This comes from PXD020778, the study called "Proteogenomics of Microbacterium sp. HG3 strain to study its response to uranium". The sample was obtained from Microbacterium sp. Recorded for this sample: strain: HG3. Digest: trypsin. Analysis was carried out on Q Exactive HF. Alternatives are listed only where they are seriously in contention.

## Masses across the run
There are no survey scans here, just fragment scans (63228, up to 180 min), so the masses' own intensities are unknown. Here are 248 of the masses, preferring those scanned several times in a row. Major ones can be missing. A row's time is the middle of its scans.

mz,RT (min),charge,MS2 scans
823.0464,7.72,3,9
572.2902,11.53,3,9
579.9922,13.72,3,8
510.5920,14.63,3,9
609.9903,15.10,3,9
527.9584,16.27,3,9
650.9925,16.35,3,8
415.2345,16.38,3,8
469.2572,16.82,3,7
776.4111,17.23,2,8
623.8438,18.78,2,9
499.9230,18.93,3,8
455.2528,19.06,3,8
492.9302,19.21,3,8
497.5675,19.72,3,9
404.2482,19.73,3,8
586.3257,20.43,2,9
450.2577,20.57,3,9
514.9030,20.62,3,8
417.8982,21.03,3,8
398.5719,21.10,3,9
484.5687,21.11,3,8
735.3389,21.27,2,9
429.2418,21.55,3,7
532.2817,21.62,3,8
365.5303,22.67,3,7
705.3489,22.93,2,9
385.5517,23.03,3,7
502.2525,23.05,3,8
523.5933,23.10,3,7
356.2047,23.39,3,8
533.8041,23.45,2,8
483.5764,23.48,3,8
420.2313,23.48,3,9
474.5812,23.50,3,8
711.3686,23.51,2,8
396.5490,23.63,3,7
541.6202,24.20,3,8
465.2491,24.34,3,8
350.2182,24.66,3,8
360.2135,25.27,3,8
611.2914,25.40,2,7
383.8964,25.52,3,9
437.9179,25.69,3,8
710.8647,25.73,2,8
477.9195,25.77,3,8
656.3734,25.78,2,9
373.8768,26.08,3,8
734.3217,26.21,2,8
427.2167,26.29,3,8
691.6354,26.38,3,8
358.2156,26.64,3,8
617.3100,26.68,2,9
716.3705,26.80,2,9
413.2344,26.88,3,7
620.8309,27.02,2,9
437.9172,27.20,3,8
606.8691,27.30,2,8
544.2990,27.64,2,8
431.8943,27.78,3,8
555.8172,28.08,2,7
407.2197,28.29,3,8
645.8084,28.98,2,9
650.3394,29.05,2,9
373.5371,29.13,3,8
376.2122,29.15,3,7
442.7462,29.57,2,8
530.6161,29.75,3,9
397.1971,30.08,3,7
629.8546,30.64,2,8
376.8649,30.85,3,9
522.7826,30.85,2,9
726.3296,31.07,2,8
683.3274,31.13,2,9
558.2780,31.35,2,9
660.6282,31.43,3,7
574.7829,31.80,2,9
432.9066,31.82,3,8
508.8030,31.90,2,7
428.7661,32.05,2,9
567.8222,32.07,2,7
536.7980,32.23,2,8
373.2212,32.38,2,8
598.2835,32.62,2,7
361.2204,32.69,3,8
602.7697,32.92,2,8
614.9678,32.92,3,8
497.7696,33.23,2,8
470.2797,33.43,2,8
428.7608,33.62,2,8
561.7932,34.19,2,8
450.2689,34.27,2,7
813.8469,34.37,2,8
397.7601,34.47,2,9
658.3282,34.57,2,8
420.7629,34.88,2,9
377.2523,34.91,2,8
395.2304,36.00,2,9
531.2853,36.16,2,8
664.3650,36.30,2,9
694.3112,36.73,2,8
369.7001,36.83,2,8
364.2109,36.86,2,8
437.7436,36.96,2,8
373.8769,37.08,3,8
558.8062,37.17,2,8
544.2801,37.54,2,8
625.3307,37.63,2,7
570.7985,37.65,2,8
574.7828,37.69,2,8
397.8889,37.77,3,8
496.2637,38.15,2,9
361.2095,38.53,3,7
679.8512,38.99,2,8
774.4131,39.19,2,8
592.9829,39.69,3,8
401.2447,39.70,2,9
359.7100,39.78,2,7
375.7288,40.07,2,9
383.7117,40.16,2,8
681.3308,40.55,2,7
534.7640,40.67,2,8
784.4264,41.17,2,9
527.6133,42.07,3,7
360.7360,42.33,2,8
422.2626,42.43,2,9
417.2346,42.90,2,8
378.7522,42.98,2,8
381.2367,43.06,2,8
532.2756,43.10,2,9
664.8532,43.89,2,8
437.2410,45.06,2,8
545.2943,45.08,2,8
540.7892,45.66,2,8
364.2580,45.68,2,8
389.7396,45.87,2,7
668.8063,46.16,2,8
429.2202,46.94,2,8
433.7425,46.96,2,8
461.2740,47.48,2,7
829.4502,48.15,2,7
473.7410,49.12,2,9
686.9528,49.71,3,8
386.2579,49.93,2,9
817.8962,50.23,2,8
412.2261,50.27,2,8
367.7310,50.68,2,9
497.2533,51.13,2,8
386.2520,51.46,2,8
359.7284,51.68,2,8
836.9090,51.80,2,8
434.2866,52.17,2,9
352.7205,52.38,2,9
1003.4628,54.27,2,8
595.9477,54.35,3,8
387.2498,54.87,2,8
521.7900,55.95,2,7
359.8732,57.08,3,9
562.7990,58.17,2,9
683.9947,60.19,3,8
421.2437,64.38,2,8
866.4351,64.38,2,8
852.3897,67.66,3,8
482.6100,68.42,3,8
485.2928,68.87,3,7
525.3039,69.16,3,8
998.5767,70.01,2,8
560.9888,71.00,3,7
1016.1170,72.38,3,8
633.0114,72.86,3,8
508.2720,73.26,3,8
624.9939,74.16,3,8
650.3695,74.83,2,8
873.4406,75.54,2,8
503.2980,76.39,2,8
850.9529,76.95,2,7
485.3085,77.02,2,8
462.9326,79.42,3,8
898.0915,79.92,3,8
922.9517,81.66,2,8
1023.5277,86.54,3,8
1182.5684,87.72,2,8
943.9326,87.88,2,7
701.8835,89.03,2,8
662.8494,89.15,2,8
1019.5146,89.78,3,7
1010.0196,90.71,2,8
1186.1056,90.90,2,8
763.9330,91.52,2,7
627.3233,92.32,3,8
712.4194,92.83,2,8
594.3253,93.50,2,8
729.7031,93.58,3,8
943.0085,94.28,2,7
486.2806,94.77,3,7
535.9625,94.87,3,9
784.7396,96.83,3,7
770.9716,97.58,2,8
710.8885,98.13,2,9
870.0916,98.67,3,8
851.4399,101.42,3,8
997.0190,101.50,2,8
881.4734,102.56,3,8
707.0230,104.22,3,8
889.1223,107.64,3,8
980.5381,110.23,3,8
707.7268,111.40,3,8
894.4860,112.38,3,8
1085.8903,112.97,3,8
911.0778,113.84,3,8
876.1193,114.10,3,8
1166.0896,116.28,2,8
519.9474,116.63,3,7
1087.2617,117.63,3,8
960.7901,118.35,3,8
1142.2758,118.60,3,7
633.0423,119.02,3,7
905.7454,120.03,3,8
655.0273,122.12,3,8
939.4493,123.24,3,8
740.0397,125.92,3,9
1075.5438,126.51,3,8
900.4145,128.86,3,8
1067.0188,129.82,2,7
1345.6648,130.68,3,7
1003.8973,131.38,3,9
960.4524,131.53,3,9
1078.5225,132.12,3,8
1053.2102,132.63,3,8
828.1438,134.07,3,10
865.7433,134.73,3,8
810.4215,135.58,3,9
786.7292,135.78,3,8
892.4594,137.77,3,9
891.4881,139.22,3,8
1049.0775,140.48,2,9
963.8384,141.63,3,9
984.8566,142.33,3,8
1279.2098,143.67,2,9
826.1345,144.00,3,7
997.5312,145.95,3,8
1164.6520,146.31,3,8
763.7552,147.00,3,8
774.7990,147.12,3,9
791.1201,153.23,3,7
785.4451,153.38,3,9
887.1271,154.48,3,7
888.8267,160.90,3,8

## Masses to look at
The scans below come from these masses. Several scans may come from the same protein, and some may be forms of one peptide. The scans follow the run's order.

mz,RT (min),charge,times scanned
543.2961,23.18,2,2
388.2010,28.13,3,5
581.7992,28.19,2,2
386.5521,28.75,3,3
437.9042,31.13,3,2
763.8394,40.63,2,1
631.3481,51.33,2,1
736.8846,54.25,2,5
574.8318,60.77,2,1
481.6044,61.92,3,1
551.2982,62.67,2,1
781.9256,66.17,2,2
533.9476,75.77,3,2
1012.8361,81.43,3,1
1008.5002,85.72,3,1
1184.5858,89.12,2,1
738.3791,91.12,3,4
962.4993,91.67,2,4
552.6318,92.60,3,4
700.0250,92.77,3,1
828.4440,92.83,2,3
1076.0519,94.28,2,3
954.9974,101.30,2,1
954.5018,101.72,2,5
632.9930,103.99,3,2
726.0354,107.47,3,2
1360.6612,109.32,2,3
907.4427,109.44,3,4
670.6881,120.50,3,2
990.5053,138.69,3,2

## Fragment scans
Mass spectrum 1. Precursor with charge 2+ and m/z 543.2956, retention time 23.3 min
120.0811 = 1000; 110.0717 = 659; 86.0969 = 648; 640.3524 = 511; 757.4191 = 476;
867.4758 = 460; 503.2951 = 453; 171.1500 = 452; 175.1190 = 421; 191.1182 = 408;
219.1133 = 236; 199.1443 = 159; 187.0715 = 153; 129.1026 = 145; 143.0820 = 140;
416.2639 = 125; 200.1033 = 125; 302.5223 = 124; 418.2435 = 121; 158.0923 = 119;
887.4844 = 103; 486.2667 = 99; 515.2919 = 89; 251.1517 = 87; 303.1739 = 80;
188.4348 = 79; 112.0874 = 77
Possible identities:
  FAGGLHSIAGR: 99%
Source protein: Probable cell division protein WhiA (whiA, A0AAJ5VDP6, Microbacterium maritypicum)
What each peak is: 86.0969 is imm(L/I) | 110.0717 is imm(H) | 112.0874 is imm(R-NH3) | 120.0811 is imm(F) | 158.0923 is y1-NH3 | 175.1190 is y1 | 191.1182 is a2 | 219.1133 is b2 | 251.1517 is internal LH | 303.1739 is y3 | 416.2639 is y4 | 486.2667 is y5-NH3 | 503.2951 is y5 | 640.3524 is y6 | 867.4758 is y9

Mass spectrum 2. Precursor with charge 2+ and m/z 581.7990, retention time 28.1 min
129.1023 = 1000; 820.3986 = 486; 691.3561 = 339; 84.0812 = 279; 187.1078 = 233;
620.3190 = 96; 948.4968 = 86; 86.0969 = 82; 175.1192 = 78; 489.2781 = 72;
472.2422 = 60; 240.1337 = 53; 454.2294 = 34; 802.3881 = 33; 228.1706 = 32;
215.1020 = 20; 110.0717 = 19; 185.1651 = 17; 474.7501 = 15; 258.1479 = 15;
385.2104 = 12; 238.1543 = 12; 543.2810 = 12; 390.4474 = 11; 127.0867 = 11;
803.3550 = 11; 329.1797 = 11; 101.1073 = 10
Possible identities:
  DVKEAMSNLR: 99%
What each peak is: 84.0812 is imm(K-NH3) | 86.0969 is imm(L/I) | 101.1073 is imm(K) | 175.1192 is y1 | 187.1078 is a2 | 215.1020 is b2 | 228.1706 is internal VK | 329.1797 is internal KEA | 454.2294 is b4-H2O | 472.2422 is b4 | 474.7501 is y8^2 | 489.2781 is y4 | 543.2810 is b5 | 620.3190 is y5 | 691.3561 is y6 | 802.3881 is y7-H2O | 820.3986 is y7 | 948.4968 is y8

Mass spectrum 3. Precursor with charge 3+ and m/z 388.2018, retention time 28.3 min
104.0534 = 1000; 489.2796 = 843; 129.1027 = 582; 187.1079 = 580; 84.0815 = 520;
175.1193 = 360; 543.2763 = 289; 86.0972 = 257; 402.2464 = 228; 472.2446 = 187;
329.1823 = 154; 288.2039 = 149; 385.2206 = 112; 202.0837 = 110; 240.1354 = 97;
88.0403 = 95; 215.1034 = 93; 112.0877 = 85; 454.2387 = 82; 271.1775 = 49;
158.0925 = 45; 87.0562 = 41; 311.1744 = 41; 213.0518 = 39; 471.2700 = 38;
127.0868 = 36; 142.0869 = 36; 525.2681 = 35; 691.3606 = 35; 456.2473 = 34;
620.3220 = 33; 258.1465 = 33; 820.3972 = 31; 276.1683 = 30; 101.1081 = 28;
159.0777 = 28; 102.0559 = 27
The same neutral mass as scan 2, in a different charge state and at about the same time. Shared peaks include scan 2's b2, b4, b5, y1, y4, y5, y6 and y7.
Possible identities:
  DVKEAMSNLR: 99%
What each peak is: 84.0815 is imm(K-NH3) | 86.0972 is imm(L/I) | 87.0562 is imm(N) | 88.0403 is a1 | 101.1081 is imm(K) | 102.0559 is imm(E) | 104.0534 is imm(M) | 112.0877 is imm(R-NH3) | 158.0925 is y1-NH3 | 175.1193 is y1 | 187.1079 is a2 | 202.0837 is internal SN | 215.1034 is b2 | 240.1354 is internal KE-H2O | 258.1465 is internal KE | 271.1775 is y2-NH3 | 288.2039 is y2 | 311.1744 is internal KEA-H2O | 329.1823 is internal KEA | 385.2206 is y3-NH3 | 402.2464 is y3 | 454.2387 is b4-H2O | 471.2700 is y4-H2O | 472.2446 is b4 | 489.2796 is y4 | 525.2681 is b5-H2O | 543.2763 is b5 | 620.3220 is y5 | 691.3606 is y6 | 820.3972 is y7

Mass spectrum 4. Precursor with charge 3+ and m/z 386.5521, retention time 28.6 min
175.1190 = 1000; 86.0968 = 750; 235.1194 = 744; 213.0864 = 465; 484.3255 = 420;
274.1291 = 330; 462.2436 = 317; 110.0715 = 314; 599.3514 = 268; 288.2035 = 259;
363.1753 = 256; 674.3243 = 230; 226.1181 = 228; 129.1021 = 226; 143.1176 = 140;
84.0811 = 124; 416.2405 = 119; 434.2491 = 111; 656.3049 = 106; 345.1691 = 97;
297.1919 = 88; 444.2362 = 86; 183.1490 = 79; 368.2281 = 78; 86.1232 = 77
Possible identities:
  HPGAVPDVPLR: 99%
What each peak is: 86.0968 is imm(L/I) | 110.0715 is imm(H) | 175.1190 is y1 | 213.0864 is internal PD | 226.1181 is internal PGA | 235.1194 is b2 | 274.1291 is b3-H2O | 288.2035 is y2 | 345.1691 is b4-H2O | 363.1753 is b4 | 368.2281 is y3-NH3 | 434.2491 is a5 | 444.2362 is b5-H2O | 462.2436 is b5 | 484.3255 is y4 | 599.3514 is y5 | 674.3243 is b7

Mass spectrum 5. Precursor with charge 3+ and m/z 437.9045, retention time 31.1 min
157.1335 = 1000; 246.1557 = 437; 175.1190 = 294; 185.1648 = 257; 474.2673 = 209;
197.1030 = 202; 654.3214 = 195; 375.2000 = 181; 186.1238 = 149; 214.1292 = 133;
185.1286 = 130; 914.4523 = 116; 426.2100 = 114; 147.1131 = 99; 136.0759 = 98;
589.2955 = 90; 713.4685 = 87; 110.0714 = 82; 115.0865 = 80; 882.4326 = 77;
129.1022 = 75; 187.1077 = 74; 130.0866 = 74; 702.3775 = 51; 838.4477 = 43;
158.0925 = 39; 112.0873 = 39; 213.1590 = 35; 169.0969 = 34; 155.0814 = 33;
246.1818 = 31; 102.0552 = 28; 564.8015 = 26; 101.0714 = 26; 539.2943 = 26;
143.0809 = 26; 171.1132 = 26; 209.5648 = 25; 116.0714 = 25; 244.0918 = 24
Possible identities:
  ALGRPDLDVEAR: 99%
Source protein: Uncharacterized protein (F6W70_12180, A0AAD3ZXM1, Microbacterium maritypicum)
What each peak is: 102.0552 is imm(E) | 112.0873 is imm(R-NH3) | 157.1335 is a2 | 158.0925 is y1-NH3 | 171.1132 is internal LG | 175.1190 is y1 | 185.1286 is b2 | 214.1292 is internal GR | 246.1557 is y2 | 375.2000 is y3 | 426.2100 is internal GRPD | 474.2673 is y4 | 589.2955 is y5 | 702.3775 is y6 | 838.4477 is b8 | 914.4523 is y8

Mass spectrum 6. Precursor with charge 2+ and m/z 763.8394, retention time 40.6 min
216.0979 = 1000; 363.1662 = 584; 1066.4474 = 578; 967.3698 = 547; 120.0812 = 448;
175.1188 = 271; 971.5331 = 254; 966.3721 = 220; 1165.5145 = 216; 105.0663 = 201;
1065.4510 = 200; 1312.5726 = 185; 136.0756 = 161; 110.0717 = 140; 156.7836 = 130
Possible identities:
  SQFVVC(cam)EGC(cam)DAVR: 90%
What each peak is: 120.0812 is imm(F) | 175.1188 is y1 | 216.0979 is b2 | 363.1662 is b3 | 966.3721 is y8 | 1065.4510 is y9

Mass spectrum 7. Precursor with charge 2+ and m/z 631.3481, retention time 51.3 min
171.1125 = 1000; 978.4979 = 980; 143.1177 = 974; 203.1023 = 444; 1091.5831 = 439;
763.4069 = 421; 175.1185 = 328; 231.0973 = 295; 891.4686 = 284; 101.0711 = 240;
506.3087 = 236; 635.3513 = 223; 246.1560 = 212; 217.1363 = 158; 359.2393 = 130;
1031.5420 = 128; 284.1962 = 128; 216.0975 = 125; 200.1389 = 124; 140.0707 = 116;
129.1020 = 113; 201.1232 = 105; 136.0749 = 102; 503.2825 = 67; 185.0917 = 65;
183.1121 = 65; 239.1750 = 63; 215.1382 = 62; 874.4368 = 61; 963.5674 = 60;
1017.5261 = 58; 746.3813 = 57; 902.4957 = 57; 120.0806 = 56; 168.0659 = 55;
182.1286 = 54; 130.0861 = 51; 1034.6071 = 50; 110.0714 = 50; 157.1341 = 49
Possible identities:
  AVLSQQEFLAR: 99%
What each peak is: 101.0711 is imm(Q) | 120.0806 is imm(F) | 143.1177 is a2 | 171.1125 is b2 | 175.1185 is y1 | 183.1121 is internal LS-H2O | 201.1232 is internal LS | 216.0975 is internal SQ | 246.1560 is y2 | 284.1962 is b3 | 359.2393 is y3 | 506.3087 is y4 | 635.3513 is y5 | 746.3813 is y6-NH3 | 763.4069 is y6 | 874.4368 is y7-NH3 | 891.4686 is y7 | 978.4979 is y8 | 1091.5831 is y9

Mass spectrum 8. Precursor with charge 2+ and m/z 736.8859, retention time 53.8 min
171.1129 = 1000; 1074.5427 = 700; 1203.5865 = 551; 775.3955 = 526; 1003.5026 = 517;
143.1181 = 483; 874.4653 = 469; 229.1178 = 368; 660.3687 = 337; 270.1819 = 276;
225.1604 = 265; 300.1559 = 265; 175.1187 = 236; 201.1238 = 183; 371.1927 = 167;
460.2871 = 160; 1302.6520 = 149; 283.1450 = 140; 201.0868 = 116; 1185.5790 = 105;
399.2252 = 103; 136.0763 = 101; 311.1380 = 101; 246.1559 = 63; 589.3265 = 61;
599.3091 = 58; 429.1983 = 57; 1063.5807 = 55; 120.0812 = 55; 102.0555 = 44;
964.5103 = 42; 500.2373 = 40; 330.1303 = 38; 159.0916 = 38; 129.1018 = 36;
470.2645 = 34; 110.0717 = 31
Possible identities:
  VAVEAEVDAETLAR: 99%
Source protein: Probable cell division protein WhiA (whiA, A0AAJ5VDP6, Microbacterium maritypicum)
What each peak is: 102.0555 is imm(E) | 143.1181 is a2 | 171.1129 is b2 | 175.1187 is y1 | 201.0868 is internal EA | 201.1238 is internal VE-CO | 229.1178 is internal VE | 246.1559 is y2 | 270.1819 is b3 | 300.1559 is internal AVE | 330.1303 is internal EAE | 371.1927 is internal AVEA | 399.2252 is b4 | 429.1983 is internal VEAE | 460.2871 is y4 | 470.2645 is b5 | 589.3265 is y5 | 599.3091 is b6 | 660.3687 is y6 | 775.3955 is y7 | 874.4653 is y8 | 1003.5026 is y9 | 1074.5427 is y10 | 1185.5790 is y11-H2O | 1203.5865 is y11 | 1302.6520 is y12

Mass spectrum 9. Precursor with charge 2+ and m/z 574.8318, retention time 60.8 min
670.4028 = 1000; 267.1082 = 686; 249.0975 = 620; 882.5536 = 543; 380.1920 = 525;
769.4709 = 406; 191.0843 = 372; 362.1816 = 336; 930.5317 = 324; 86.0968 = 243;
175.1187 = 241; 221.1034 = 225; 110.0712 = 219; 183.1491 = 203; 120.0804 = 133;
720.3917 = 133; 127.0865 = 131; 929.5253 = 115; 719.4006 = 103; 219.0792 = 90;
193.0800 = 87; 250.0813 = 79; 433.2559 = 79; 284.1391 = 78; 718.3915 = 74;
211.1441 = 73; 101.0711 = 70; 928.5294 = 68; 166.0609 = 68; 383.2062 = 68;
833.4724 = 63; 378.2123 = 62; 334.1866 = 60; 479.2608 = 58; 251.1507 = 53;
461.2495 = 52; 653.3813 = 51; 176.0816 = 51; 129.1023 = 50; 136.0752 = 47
Possible identities:
  EHLVPWVLR: 99%
Source protein: SGNH/GDSL hydrolase family protein (F6W70_08090, A0AAD3ZZT0, Microbacterium maritypicum)
What each peak is: 86.0968 is imm(L/I) | 110.0712 is imm(H) | 175.1187 is y1 | 249.0975 is b2-H2O | 251.1507 is internal HL | 267.1082 is b2 | 284.1391 is internal PW | 362.1816 is b3-H2O | 380.1920 is b3 | 383.2062 is internal VPW | 461.2495 is b4-H2O | 479.2608 is b4 | 653.3813 is y5-NH3 | 670.4028 is y5 | 769.4709 is y6 | 882.5536 is y7

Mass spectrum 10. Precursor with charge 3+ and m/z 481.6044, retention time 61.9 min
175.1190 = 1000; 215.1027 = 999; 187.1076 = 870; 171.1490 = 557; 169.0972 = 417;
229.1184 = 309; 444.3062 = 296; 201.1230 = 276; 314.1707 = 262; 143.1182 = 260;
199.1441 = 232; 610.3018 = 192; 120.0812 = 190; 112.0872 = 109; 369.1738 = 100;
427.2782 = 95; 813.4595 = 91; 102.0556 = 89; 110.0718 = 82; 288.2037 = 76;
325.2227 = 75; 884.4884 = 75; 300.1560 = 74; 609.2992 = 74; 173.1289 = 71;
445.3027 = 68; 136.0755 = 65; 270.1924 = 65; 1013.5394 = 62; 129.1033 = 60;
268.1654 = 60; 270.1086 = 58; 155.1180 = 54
Possible identities:
  VDVVEASIADLRR: 80%
What each peak is: 102.0556 is imm(E) | 112.0872 is imm(R-NH3) | 171.1490 is internal VV-CO | 173.1289 is internal SI-CO | 175.1190 is y1 | 187.1076 is a2 | 199.1441 is internal VV | 201.1230 is internal SI | 215.1027 is b2 | 229.1184 is internal VE | 270.1924 is internal LR | 300.1560 is internal VEA | 314.1707 is b3 | 427.2782 is y3-NH3 | 444.3062 is y3 | 813.4595 is y7-NH3 | 1013.5394 is y9-NH3

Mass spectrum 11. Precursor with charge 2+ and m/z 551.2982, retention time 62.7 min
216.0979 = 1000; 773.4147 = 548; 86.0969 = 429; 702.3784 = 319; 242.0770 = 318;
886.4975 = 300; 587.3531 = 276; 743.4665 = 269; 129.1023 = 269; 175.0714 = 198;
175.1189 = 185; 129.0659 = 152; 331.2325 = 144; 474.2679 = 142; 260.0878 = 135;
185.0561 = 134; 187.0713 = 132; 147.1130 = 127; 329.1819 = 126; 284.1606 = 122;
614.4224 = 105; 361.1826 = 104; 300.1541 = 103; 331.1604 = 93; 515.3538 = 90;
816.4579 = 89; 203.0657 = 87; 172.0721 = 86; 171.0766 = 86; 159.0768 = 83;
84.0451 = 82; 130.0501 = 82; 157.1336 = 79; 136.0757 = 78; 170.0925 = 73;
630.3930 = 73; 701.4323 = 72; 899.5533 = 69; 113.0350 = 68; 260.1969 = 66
Possible identities:
  TNIADIIGER: 99%
Source protein: DNA primase (dnaG, A0ACD4BBE6, Microbacterium maritypicum)
What each peak is: 84.0451 is imm(E-H2O) | 86.0969 is imm(L/I) | 159.0768 is internal AD-CO | 175.1189 is y1 | 187.0713 is internal AD | 216.0979 is b2 | 300.1541 is internal IAD | 329.1819 is b3 | 361.1826 is y3 | 474.2679 is y4 | 587.3531 is y5 | 702.3784 is y6 | 773.4147 is y7 | 886.4975 is y8

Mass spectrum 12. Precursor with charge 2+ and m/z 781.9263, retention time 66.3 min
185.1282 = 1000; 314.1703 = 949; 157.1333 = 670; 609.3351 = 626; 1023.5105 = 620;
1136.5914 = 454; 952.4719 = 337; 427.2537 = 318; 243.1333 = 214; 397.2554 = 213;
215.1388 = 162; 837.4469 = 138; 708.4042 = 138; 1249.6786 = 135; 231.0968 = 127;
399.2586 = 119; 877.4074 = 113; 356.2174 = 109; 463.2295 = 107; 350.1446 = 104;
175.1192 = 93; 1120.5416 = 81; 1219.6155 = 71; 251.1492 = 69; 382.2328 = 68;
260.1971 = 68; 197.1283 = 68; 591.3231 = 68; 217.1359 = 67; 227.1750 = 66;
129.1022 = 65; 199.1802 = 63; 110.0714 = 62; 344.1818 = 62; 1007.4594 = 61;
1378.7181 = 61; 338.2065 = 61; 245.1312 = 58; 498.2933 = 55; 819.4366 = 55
Possible identities:
  ALEILADEVPDHLK: 99%
Source protein: Probable cell division protein WhiA (whiA, A0AAJ5VDP6, Microbacterium maritypicum)
What each peak is: 110.0714 is imm(H) | 129.1022 is y1-H2O | 157.1333 is a2 | 185.1282 is b2 | 197.1283 is internal VP | 199.1802 is internal IL-CO | 215.1388 is internal LE-CO | 227.1750 is internal IL | 243.1333 is internal LE | 251.1492 is internal HL | 260.1971 is y2 | 314.1703 is b3 | 338.2065 is internal LEI-H2O | 350.1446 is internal PDH | 356.2174 is internal LEI | 397.2554 is y3 | 399.2586 is a4 | 427.2537 is b4 | 463.2295 is internal PDHL | 591.3231 is y5-H2O | 609.3351 is y5 | 708.4042 is y6 | 819.4366 is y7-H2O | 837.4469 is y7 | 952.4719 is y8 | 1023.5105 is y9 | 1136.5914 is y10 | 1249.6786 is y11 | 1378.7181 is y12

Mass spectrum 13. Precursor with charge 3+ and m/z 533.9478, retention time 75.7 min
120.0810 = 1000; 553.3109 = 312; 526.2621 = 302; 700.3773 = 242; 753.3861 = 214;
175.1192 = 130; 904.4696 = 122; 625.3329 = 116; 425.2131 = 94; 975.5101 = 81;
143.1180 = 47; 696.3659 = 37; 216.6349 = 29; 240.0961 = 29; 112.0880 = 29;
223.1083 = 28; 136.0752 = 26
Possible identities:
  RPALDFFGAVTSYR: 99%
What each peak is: 112.0880 is imm(R-NH3) | 120.0810 is imm(F) | 136.0752 is imm(Y) | 175.1192 is y1 | 425.2131 is y3 | 526.2621 is y4 | 553.3109 is b5 | 625.3329 is y5 | 696.3659 is y6 | 700.3773 is b6 | 753.3861 is y7 | 904.4696 is b8 | 975.5101 is b9

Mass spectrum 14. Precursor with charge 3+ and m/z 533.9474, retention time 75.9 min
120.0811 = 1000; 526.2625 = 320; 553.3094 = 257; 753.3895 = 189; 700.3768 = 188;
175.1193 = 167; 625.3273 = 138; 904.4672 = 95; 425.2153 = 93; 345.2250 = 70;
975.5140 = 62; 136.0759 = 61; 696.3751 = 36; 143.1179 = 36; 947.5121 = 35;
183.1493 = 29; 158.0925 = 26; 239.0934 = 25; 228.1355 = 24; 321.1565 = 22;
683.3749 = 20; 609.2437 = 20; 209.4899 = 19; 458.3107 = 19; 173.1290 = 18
The same precursor as scan 13 and at about the same time. Shared peaks include that scan's b8, b9, y1, y3, y4, y5, y6 and y7.
Possible identities:
  RPALDFFGAVTSYR: 99%
What each peak is: 120.0811 is imm(F) | 136.0759 is imm(Y) | 158.0925 is y1-NH3 | 175.1193 is y1 | 228.1355 is internal GAV | 321.1565 is y2-NH3 | 425.2153 is y3 | 526.2625 is y4 | 553.3094 is b5 | 625.3273 is y5 | 696.3751 is y6 | 700.3768 is b6 | 753.3895 is y7 | 904.4672 is b8 | 947.5121 is a9 | 975.5140 is b9

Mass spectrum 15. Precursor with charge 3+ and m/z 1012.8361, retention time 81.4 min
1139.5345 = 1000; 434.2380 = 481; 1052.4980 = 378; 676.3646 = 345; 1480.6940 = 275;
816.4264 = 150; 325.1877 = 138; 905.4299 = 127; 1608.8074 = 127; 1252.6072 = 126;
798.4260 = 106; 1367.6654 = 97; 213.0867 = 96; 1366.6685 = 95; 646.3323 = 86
Possible identities:
  EKM(ox)VAAGLPDFGPVQNNISFNDEIGTTR: 90%
What each peak is: 213.0867 is internal PD | 325.1877 is internal PVQ | 434.2380 is y4 | 646.3323 is b6 | 676.3646 is y6 | 798.4260 is b8-H2O | 816.4264 is b8 | 905.4299 is y8 | 1052.4980 is y9 | 1139.5345 is y10 | 1252.6072 is y11 | 1366.6685 is y12 | 1367.6654 is y12 M+1 | 1480.6940 is y13

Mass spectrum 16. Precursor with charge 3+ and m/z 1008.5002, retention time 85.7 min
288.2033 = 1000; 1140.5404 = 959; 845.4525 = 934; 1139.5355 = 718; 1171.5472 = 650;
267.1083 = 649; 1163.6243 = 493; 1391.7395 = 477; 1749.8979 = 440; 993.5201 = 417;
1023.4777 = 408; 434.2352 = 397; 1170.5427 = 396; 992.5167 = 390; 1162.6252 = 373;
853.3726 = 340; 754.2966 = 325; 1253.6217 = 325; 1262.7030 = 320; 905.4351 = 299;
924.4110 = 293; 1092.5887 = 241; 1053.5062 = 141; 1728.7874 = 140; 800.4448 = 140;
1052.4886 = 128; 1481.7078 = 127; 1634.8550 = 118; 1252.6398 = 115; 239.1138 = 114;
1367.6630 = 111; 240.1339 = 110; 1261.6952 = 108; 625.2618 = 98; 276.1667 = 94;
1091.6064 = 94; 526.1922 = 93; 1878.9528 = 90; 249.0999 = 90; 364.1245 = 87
Possible identities:
  EKMVAAGLPDFGPVQNN(deam)ISFNDEIGTTR via the M+2 peak: 30%
  EKMVAAGLPDFGPVQNNISFNDEIGTTR via the M+3 peak: 30%
  EKMVAAGLPDFGPVQN(deam)NISFNDEIGTTR via the M+2 peak: 25%
The 1 Da shift has two readings: isotope or deamidation.
What each peak is for the first candidate: 240.1339 is b2-H2O | 276.1667 is y2 | 434.2352 is y4 | 800.4448 is b8 | 905.4351 is y8 | 1052.4886 is y9 | 1139.5355 is y10 | 1140.5404 is y10 M+1 | 1252.6398 is y11 | 1367.6630 is y12 | 1481.7078 is y13

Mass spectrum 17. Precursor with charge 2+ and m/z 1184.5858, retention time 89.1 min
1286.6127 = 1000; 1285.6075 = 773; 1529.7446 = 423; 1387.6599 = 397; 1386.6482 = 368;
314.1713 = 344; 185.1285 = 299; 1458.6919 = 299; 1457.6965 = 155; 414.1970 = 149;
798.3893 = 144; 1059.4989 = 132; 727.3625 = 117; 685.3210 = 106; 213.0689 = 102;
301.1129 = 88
Possible identities:
  ALEIGDQLAATPEGGFLNYSSSK: 90%
What each peak is: 185.1285 is b2 | 301.1129 is internal GDQ | 314.1713 is b3 | 414.1970 is internal IGDQ | 685.3210 is y6 | 727.3625 is b7 | 798.3893 is y7 | 1059.4989 is y10 | 1285.6075 is y12 | 1286.6127 is y12 M+1 | 1386.6482 is y13 | 1387.6599 is y13 M+1 | 1457.6965 is y14

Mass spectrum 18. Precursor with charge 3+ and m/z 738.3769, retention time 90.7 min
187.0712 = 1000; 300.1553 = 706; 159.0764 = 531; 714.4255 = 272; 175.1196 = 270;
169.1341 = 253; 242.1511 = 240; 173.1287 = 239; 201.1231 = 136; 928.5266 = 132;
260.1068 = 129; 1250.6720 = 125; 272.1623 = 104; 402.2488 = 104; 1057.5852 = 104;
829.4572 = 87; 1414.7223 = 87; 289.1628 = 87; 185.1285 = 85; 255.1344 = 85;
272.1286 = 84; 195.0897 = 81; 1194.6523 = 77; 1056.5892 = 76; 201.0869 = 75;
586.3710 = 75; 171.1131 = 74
Possible identities:
  DALMGALQYGHQVDQALLNR: 99%
Source protein: DNA primase (dnaG, A0ACD4BBE6, Microbacterium maritypicum)
What each peak is: 159.0764 is a2 | 175.1196 is y1 | 185.1285 is internal AL | 187.0712 is b2 | 195.0897 is internal GH | 242.1511 is internal LQ | 260.1068 is internal MGA | 272.1623 is a3 | 289.1628 is y2 | 300.1553 is b3 | 402.2488 is y3 | 586.3710 is y5 | 714.4255 is y6 | 829.4572 is y7 | 928.5266 is y8 | 1056.5892 is y9 | 1250.6720 is y11

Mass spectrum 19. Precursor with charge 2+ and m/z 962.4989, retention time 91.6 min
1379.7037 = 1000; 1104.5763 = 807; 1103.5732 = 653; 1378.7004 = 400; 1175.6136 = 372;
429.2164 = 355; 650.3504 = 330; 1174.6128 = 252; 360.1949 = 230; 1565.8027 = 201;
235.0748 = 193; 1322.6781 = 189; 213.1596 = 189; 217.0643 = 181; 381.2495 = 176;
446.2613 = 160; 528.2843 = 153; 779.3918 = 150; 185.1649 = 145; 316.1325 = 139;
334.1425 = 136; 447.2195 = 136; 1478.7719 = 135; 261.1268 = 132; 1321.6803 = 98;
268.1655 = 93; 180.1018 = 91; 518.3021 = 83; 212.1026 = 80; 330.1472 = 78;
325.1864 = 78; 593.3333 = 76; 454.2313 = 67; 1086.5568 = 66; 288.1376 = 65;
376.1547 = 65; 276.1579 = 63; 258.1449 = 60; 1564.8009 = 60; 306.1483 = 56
Possible identities:
  VLM(ox)SVGFAPNIEGFGLEK: 99%
What each peak is: 185.1649 is a2 | 212.1026 is internal PN | 213.1596 is b2 | 217.0643 is internal M(ox)S-H2O | 235.0748 is internal M(ox)S | 258.1449 is y2-H2O | 261.1268 is internal LM(ox) | 276.1579 is y2 | 316.1325 is internal M(ox)SV-H2O | 325.1864 is internal PNI | 334.1425 is internal M(ox)SV | 360.1949 is b3 | 429.2164 is b4-H2O | 446.2613 is y4 | 454.2313 is internal PNIE | 528.2843 is b5-H2O | 593.3333 is y5 | 650.3504 is y6 | 779.3918 is y7 | 1086.5568 is y10-NH3 | 1103.5732 is y10 | 1104.5763 is y10 M+1 | 1174.6128 is y11 | 1321.6803 is y12 | 1378.7004 is y13 | 1564.8009 is y15

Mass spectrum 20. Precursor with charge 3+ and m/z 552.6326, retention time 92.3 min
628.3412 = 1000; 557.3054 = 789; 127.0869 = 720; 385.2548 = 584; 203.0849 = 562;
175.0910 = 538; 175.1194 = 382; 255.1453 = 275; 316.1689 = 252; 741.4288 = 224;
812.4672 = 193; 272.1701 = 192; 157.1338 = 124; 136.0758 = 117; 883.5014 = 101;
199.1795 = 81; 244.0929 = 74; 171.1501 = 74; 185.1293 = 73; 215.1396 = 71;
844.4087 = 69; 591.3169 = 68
Possible identities:
  AMLLTDGAAAIAGDLPR: 99%
What each peak is: 157.1338 is internal AI-CO | 175.0910 is a2 | 175.1194 is y1 | 185.1293 is internal AI | 203.0849 is b2 | 215.1396 is internal LT | 244.0929 is internal DGA | 255.1453 is y2-NH3 | 272.1701 is y2 | 316.1689 is b3 | 385.2548 is y3 | 557.3054 is y5 | 628.3412 is y6 | 741.4288 is y7 | 812.4672 is y8 | 883.5014 is y9

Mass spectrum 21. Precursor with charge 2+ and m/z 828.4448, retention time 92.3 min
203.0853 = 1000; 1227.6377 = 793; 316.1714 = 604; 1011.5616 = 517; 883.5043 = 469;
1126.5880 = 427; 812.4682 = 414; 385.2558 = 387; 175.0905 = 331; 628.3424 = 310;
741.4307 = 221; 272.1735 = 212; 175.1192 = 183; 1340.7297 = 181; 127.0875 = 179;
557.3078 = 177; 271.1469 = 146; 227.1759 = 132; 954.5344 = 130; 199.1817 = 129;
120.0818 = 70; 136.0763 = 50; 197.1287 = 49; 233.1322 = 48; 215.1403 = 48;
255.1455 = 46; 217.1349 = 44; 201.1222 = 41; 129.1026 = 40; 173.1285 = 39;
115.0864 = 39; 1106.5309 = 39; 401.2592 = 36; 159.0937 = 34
The same neutral mass as scan 20, at another charge and at about the same time. Recurring here: scan 20's y1, y2, y3, y5, y6, y7, y8 and y9.
Possible identities:
  AMLLTDGAAAIAGDLPR: 99%
What each peak is: 175.0905 is a2 | 175.1192 is y1 | 197.1287 is internal LT-H2O | 199.1817 is internal LL-CO | 203.0853 is b2 | 215.1403 is internal LT | 227.1759 is internal LL | 255.1455 is y2-NH3 | 272.1735 is y2 | 316.1714 is b3 | 385.2558 is y3 | 557.3078 is y5 | 628.3424 is y6 | 741.4307 is y7 | 812.4682 is y8 | 883.5043 is y9 | 954.5344 is y10 | 1011.5616 is y11 | 1126.5880 is y12 | 1227.6377 is y13 | 1340.7297 is y14

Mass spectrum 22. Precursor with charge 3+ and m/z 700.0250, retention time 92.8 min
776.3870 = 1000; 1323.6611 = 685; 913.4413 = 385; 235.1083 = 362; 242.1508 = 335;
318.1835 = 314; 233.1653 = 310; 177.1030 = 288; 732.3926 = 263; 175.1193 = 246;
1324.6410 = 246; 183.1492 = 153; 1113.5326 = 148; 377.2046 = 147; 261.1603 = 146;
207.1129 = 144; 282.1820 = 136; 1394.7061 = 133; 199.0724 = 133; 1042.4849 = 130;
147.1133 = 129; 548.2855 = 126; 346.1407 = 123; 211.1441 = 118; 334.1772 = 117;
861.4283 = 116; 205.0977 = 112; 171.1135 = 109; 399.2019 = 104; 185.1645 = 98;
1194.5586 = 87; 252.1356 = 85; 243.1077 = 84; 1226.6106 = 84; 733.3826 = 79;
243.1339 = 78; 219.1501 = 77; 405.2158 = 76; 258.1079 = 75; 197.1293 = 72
Possible identities:
  AGIESFVAPLAEHPGWFNR: 99%
Source protein: Probable DNA 3'-5' helicase RecG (PWF71_09090, A0AAJ5SGT8, Microbacterium maritypicum)
What each peak is: 171.1135 is internal GI | 175.1193 is y1 | 183.1492 is internal PL-CO | 207.1129 is internal SF-CO | 211.1441 is internal PL | 235.1083 is internal SF | 242.1508 is b3 | 243.1339 is internal IE | 282.1820 is internal APL | 318.1835 is internal FVA | 334.1772 is internal SFV | 405.2158 is internal SFVA | 548.2855 is internal PLAEH | 776.3870 is y6 | 913.4413 is y7 | 1042.4849 is y8 | 1113.5326 is y9 | 1226.6106 is y10 | 1323.6611 is y11 | 1394.7061 is y12

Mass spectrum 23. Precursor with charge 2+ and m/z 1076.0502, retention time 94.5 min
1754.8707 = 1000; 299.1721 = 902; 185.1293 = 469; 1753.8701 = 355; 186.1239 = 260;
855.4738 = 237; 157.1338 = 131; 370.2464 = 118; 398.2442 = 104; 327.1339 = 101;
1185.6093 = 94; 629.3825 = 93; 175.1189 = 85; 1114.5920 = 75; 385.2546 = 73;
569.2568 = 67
Possible identities:
  ALNVPNDLEAMQPEPFPLR: 99%
Source protein: SGNH/GDSL hydrolase family protein (F6W70_08090, A0AAD3ZZT0, Microbacterium maritypicum)
What each peak is: 157.1338 is a2 | 175.1189 is y1 | 185.1293 is b2 | 299.1721 is b3 | 327.1339 is internal PND | 370.2464 is a4 | 385.2546 is y3 | 398.2442 is b4 | 569.2568 is internal PNDLE | 629.3825 is y5 | 855.4738 is y7 | 1114.5920 is y9 | 1185.6093 is y10 | 1753.8701 is y15

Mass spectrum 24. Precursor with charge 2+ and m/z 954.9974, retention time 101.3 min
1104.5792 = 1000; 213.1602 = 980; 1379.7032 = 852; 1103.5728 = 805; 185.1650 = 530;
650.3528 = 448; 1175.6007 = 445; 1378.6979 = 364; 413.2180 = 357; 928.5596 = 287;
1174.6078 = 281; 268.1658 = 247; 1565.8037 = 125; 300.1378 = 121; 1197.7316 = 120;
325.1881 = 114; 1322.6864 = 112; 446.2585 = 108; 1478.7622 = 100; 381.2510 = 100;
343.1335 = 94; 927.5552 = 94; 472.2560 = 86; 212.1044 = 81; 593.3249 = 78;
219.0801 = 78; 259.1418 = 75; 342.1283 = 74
Relative to scan 19, the neutral mass is about 15.00 Da lighter. Shared peaks include that scan's b2, y4, y5 and y6.
Possible identities:
  VLMSVGFAPN(deam)IEGFGLEK: 90%
What each peak is: 185.1650 is a2 | 213.1602 is b2 | 219.0801 is internal MS | 413.2180 is b4-H2O | 446.2585 is y4 | 593.3249 is y5 | 650.3528 is y6 | 1104.5792 is y10 | 1175.6007 is y11 | 1322.6864 is y12 | 1379.7032 is y13 | 1478.7622 is y14 | 1565.8037 is y15

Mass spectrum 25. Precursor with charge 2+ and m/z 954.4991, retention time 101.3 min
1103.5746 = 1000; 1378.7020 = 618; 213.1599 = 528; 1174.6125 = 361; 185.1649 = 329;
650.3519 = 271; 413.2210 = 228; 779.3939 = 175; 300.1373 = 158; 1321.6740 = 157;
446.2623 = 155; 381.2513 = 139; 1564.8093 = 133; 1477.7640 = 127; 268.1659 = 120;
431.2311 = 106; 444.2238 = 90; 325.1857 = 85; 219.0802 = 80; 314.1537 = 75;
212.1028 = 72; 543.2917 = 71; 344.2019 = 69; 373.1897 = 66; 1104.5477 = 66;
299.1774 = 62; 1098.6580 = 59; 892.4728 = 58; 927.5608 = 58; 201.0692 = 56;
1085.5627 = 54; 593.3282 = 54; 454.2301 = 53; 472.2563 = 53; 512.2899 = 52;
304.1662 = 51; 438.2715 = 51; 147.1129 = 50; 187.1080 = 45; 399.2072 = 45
Compared with scan 24, this peptide measures about 1.00 Da lighter. The peaks in common include that scan's b2, y4, y5 and y6. Shifted by that mass: that scan's y10 to 1103.5746, y11 to 1174.6125, y12 to 1321.6740, y13 to 1378.7020, y14 to 1477.7640.
Possible identities:
  VLMSVGFAPNIEGFGLEK: 99%
What each peak is: 147.1129 is y1 | 185.1649 is a2 | 187.1080 is internal SV | 201.0692 is internal MS-H2O | 212.1028 is internal PN | 213.1599 is b2 | 219.0802 is internal MS | 304.1662 is internal VGF | 325.1857 is internal PNI | 344.2019 is b3 | 373.1897 is internal GFAP | 413.2210 is b4-H2O | 431.2311 is b4 | 446.2623 is y4 | 454.2301 is internal PNIE | 512.2899 is b5-H2O | 543.2917 is y10-H2O^2 | 593.3282 is y5 | 650.3519 is y6 | 779.3939 is y7 | 892.4728 is y8 | 1085.5627 is y10-H2O | 1103.5746 is y10 | 1174.6125 is y11 | 1321.6740 is y12 | 1378.7020 is y13 | 1477.7640 is y14 | 1564.8093 is y15

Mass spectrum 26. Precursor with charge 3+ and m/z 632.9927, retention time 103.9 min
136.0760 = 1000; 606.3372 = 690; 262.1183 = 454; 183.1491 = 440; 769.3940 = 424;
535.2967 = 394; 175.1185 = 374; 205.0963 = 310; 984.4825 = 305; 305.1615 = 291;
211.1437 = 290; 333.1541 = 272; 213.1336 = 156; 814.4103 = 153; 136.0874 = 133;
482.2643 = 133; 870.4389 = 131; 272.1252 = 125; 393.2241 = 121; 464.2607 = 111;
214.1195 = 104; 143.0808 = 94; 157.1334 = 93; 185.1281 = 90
Possible identities:
  FGGAPIAEAVNTYAAAFAR: 99%
What each peak is: 136.0760 is imm(Y) | 143.0808 is internal AA | 157.1334 is internal IA-CO | 175.1185 is y1 | 183.1491 is internal PI-CO | 185.1281 is internal IA | 205.0963 is b2 | 211.1437 is internal PI | 214.1195 is internal VN | 262.1183 is b3 | 272.1252 is internal AEA | 305.1615 is a4 | 333.1541 is b4 | 393.2241 is y3 | 464.2607 is y4 | 535.2967 is y5 | 606.3372 is y6 | 769.3940 is y7 | 814.4103 is b9 | 870.4389 is y8 | 984.4825 is y9

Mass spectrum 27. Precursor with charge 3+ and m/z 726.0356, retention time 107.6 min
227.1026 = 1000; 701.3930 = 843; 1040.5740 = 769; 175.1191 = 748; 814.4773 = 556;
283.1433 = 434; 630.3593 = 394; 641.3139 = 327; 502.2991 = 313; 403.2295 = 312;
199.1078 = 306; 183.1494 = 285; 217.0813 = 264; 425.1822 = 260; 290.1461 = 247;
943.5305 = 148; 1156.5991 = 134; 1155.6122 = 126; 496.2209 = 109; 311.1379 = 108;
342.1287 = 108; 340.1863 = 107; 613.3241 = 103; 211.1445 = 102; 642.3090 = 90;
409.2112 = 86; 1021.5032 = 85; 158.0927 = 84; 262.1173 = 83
Possible identities:
  YFNAPLSEVDPEIAQVLDR: 99%
What each peak is: 158.0927 is y1-NH3 | 175.1191 is y1 | 183.1494 is internal PL-CO | 199.1078 is internal PE-CO | 211.1445 is internal PL | 217.0813 is internal SE | 227.1026 is internal PE | 262.1173 is internal FN | 283.1433 is a2 | 290.1461 is y2 | 311.1379 is b2 | 340.1863 is internal PEI | 342.1287 is internal DPE | 403.2295 is y3 | 425.1822 is b3 | 496.2209 is b4 | 502.2991 is y4 | 613.3241 is y5-NH3 | 630.3593 is y5 | 641.3139 is internal PLSEVD | 701.3930 is y6 | 814.4773 is y7 | 943.5305 is y8 | 1021.5032 is b9 | 1040.5740 is y9 | 1155.6122 is y10

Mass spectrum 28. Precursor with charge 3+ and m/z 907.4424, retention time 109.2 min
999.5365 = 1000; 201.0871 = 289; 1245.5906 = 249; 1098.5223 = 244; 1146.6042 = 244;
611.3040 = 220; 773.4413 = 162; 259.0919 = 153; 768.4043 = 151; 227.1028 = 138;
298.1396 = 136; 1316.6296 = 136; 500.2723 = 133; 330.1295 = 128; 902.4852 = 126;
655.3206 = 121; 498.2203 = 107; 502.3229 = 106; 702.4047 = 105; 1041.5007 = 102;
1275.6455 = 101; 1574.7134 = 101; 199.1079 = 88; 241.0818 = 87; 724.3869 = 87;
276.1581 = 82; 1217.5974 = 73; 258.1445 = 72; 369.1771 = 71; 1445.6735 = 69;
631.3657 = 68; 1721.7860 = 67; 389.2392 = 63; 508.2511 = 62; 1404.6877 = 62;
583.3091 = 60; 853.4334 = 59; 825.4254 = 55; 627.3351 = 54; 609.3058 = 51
Possible identities:
  AEGLHFLGTDGFAEEFPEAAELIEK: 99%
What each peak is: 199.1079 is internal PE-CO | 201.0871 is b2 | 227.1028 is internal PE | 241.0818 is internal EE-H2O | 258.1445 is y2-H2O | 259.0919 is internal EE | 276.1581 is y2 | 298.1396 is internal PEA | 330.1295 is internal AEE | 369.1771 is internal PEAA | 389.2392 is y3 | 498.2203 is internal PEAAE | 500.2723 is y9^2 | 502.3229 is y4 | 508.2511 is b5 | 611.3040 is internal PEAAEL | 631.3657 is y5 | 655.3206 is b6 | 702.4047 is y6 | 768.4043 is b7 | 773.4413 is y7 | 825.4254 is b8 | 902.4852 is y8 | 999.5365 is y9 | 1041.5007 is b10 | 1098.5223 is b11 | 1146.6042 is y10 | 1217.5974 is a12 | 1245.5906 is b12 | 1275.6455 is y11 | 1316.6296 is b13 | 1404.6877 is y12 | 1445.6735 is b14 | 1574.7134 is b15 | 1721.7860 is b16

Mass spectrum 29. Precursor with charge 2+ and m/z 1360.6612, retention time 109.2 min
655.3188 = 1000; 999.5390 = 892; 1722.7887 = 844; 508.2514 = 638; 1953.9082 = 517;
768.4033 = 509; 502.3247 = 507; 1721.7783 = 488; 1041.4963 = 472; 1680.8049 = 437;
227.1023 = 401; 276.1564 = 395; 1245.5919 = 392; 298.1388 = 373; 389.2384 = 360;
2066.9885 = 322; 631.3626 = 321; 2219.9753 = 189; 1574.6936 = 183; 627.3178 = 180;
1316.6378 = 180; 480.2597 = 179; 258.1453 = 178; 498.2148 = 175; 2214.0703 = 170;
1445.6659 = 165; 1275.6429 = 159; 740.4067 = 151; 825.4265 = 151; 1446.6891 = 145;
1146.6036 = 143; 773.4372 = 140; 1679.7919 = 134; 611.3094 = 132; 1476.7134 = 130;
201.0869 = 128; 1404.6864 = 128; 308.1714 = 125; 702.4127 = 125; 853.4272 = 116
The same neutral mass as scan 28, at another charge and at about the same time. The peaks in common include that scan's y4, y5, y6, y7, y9, y10, y11 and y12.
Possible identities:
  AEGLHFLGTDGFAEEFPEAAELIEK: 99%
What each peak is: 201.0869 is b2 | 227.1023 is internal PE | 258.1453 is y2-H2O | 276.1564 is y2 | 298.1388 is internal PEA | 308.1714 is internal GLH | 389.2384 is y3 | 480.2597 is a5 | 502.3247 is y4 | 508.2514 is b5 | 631.3626 is y5 | 655.3188 is b6 | 702.4127 is y6 | 740.4067 is a7 | 768.4033 is b7 | 773.4372 is y7 | 825.4265 is b8 | 999.5390 is y9 | 1041.4963 is b10 | 1146.6036 is y10 | 1245.5919 is b12 | 1275.6429 is y11 | 1316.6378 is b13 | 1404.6864 is y12 | 1445.6659 is b14 | 1574.6936 is b15 | 1679.7919 is y15 | 1721.7783 is b16 | 1722.7887 is b16 M+1

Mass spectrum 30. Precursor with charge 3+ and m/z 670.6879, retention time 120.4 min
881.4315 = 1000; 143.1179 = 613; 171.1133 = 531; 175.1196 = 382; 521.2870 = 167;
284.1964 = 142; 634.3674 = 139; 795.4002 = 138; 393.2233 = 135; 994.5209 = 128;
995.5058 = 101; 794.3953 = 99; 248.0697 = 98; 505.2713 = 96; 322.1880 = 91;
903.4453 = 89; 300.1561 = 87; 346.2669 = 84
Possible identities:
  AVLEGTAFNLLSC(cam)IQAFR: 99%
Source protein: Xylulokinase (xylB, A0ACD4B4R0, Microbacterium maritypicum)
What each peak is: 143.1179 is a2 | 171.1133 is b2 | 175.1196 is y1 | 248.0697 is internal SC(cam) | 284.1964 is b3 | 300.1561 is internal LEG | 322.1880 is y2 | 393.2233 is y3 | 521.2870 is y4 | 634.3674 is y5 | 794.3953 is y6 | 881.4315 is y7 | 903.4453 is b9 | 994.5209 is y8

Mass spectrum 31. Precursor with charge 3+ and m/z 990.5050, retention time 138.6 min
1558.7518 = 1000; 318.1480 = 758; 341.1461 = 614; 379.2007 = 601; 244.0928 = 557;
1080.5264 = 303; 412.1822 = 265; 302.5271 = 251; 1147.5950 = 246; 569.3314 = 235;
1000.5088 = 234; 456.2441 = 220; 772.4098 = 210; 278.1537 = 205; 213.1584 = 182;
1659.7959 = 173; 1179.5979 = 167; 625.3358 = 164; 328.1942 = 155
Possible identities:
  LVDQLGADQASVLTPDQAFEVFFVTMK: 90%
Source protein: Permease-like cell division protein FtsX (ftsX, A0ACD4B9I1, Microbacterium maritypicum)
What each peak is: 213.1584 is b2 | 244.0928 is internal DQ | 278.1537 is y2 | 341.1461 is internal PDQ | 379.2007 is y3 | 412.1822 is internal PDQA | 456.2441 is b4 | 569.3314 is b5 | 625.3358 is y5 | 772.4098 is y6 | 1000.5088 is y8 | 1080.5264 is b11-H2O | 1147.5950 is y9 | 1179.5979 is b12-H2O | 1558.7518 is y13 | 1659.7959 is y14

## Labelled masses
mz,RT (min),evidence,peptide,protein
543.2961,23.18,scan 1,FAGGLHSIAGR,whiA
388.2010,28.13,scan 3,DVKEAMSNLR,-
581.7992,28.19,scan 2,DVKEAMSNLR,-
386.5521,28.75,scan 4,HPGAVPDVPLR,-
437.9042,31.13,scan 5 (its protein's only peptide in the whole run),ALGRPDLDVEAR,Uncharacterized protein (A0AAD3ZXM1) (rests on one peptide)
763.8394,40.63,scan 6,SQFVVC(cam)EGC(cam)DAVR,-
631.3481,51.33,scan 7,AVLSQQEFLAR,-
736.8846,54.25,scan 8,VAVEAEVDAETLAR,whiA
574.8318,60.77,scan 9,EHLVPWVLR,SGNH/GDSL hydrolase family protein (A0AAD3ZZT0)
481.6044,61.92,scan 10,VDVVEASIADLRR (uncertain),-
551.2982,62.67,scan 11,TNIADIIGER,dnaG
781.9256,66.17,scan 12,ALEILADEVPDHLK,whiA
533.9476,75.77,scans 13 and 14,RPALDFFGAVTSYR,-
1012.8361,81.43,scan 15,EKM(ox)VAAGLPDFGPVQNNISFNDEIGTTR,-
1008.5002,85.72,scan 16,EKMVAAGLPDFGPVQNN(deam)ISFNDEIGTTR via the M+2 peak (uncertain),-
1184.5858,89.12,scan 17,ALEIGDQLAATPEGGFLNYSSSK,-
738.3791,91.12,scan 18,DALMGALQYGHQVDQALLNR,dnaG
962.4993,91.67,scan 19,VLM(ox)SVGFAPNIEGFGLEK,-
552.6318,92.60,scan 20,AMLLTDGAAAIAGDLPR,-
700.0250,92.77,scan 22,AGIESFVAPLAEHPGWFNR,Probable DNA 3'-5' helicase RecG (A0AAJ5SGT8)
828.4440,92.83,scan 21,AMLLTDGAAAIAGDLPR,-
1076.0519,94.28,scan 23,ALNVPNDLEAMQPEPFPLR,SGNH/GDSL hydrolase family protein (A0AAD3ZZT0)
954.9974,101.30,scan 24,VLMSVGFAPN(deam)IEGFGLEK,-
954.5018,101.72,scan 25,VLMSVGFAPNIEGFGLEK,-
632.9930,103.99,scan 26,FGGAPIAEAVNTYAAAFAR,-
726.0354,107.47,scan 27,YFNAPLSEVDPEIAQVLDR,-
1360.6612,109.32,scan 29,AEGLHFLGTDGFAEEFPEAAELIEK,-
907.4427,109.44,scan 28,AEGLHFLGTDGFAEEFPEAAELIEK,-
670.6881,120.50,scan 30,AVLEGTAFNLLSC(cam)IQAFR,xylB
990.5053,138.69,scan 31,LVDQLGADQASVLTPDQAFEVFFVTMK,ftsX

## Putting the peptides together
- Scans 1, 8 and 12: 3 peptides of Probable cell division protein WhiA (whiA, A0AAJ5VDP6, Microbacterium maritypicum). These scans cover residues 32-56 and 249-262 of its 325 residues.
- Scans 9 and 23: 2 peptides of SGNH/GDSL hydrolase family protein (F6W70_08090, A0AAD3ZZT0, Microbacterium maritypicum). These scans cover residues 207-225 and 240-248 of its 275 residues.
- Scans 11 and 18: 2 peptides of DNA primase (dnaG, A0ACD4BBE6, Microbacterium maritypicum). These scans cover residues 16-25 and 482-501 of its 619 residues.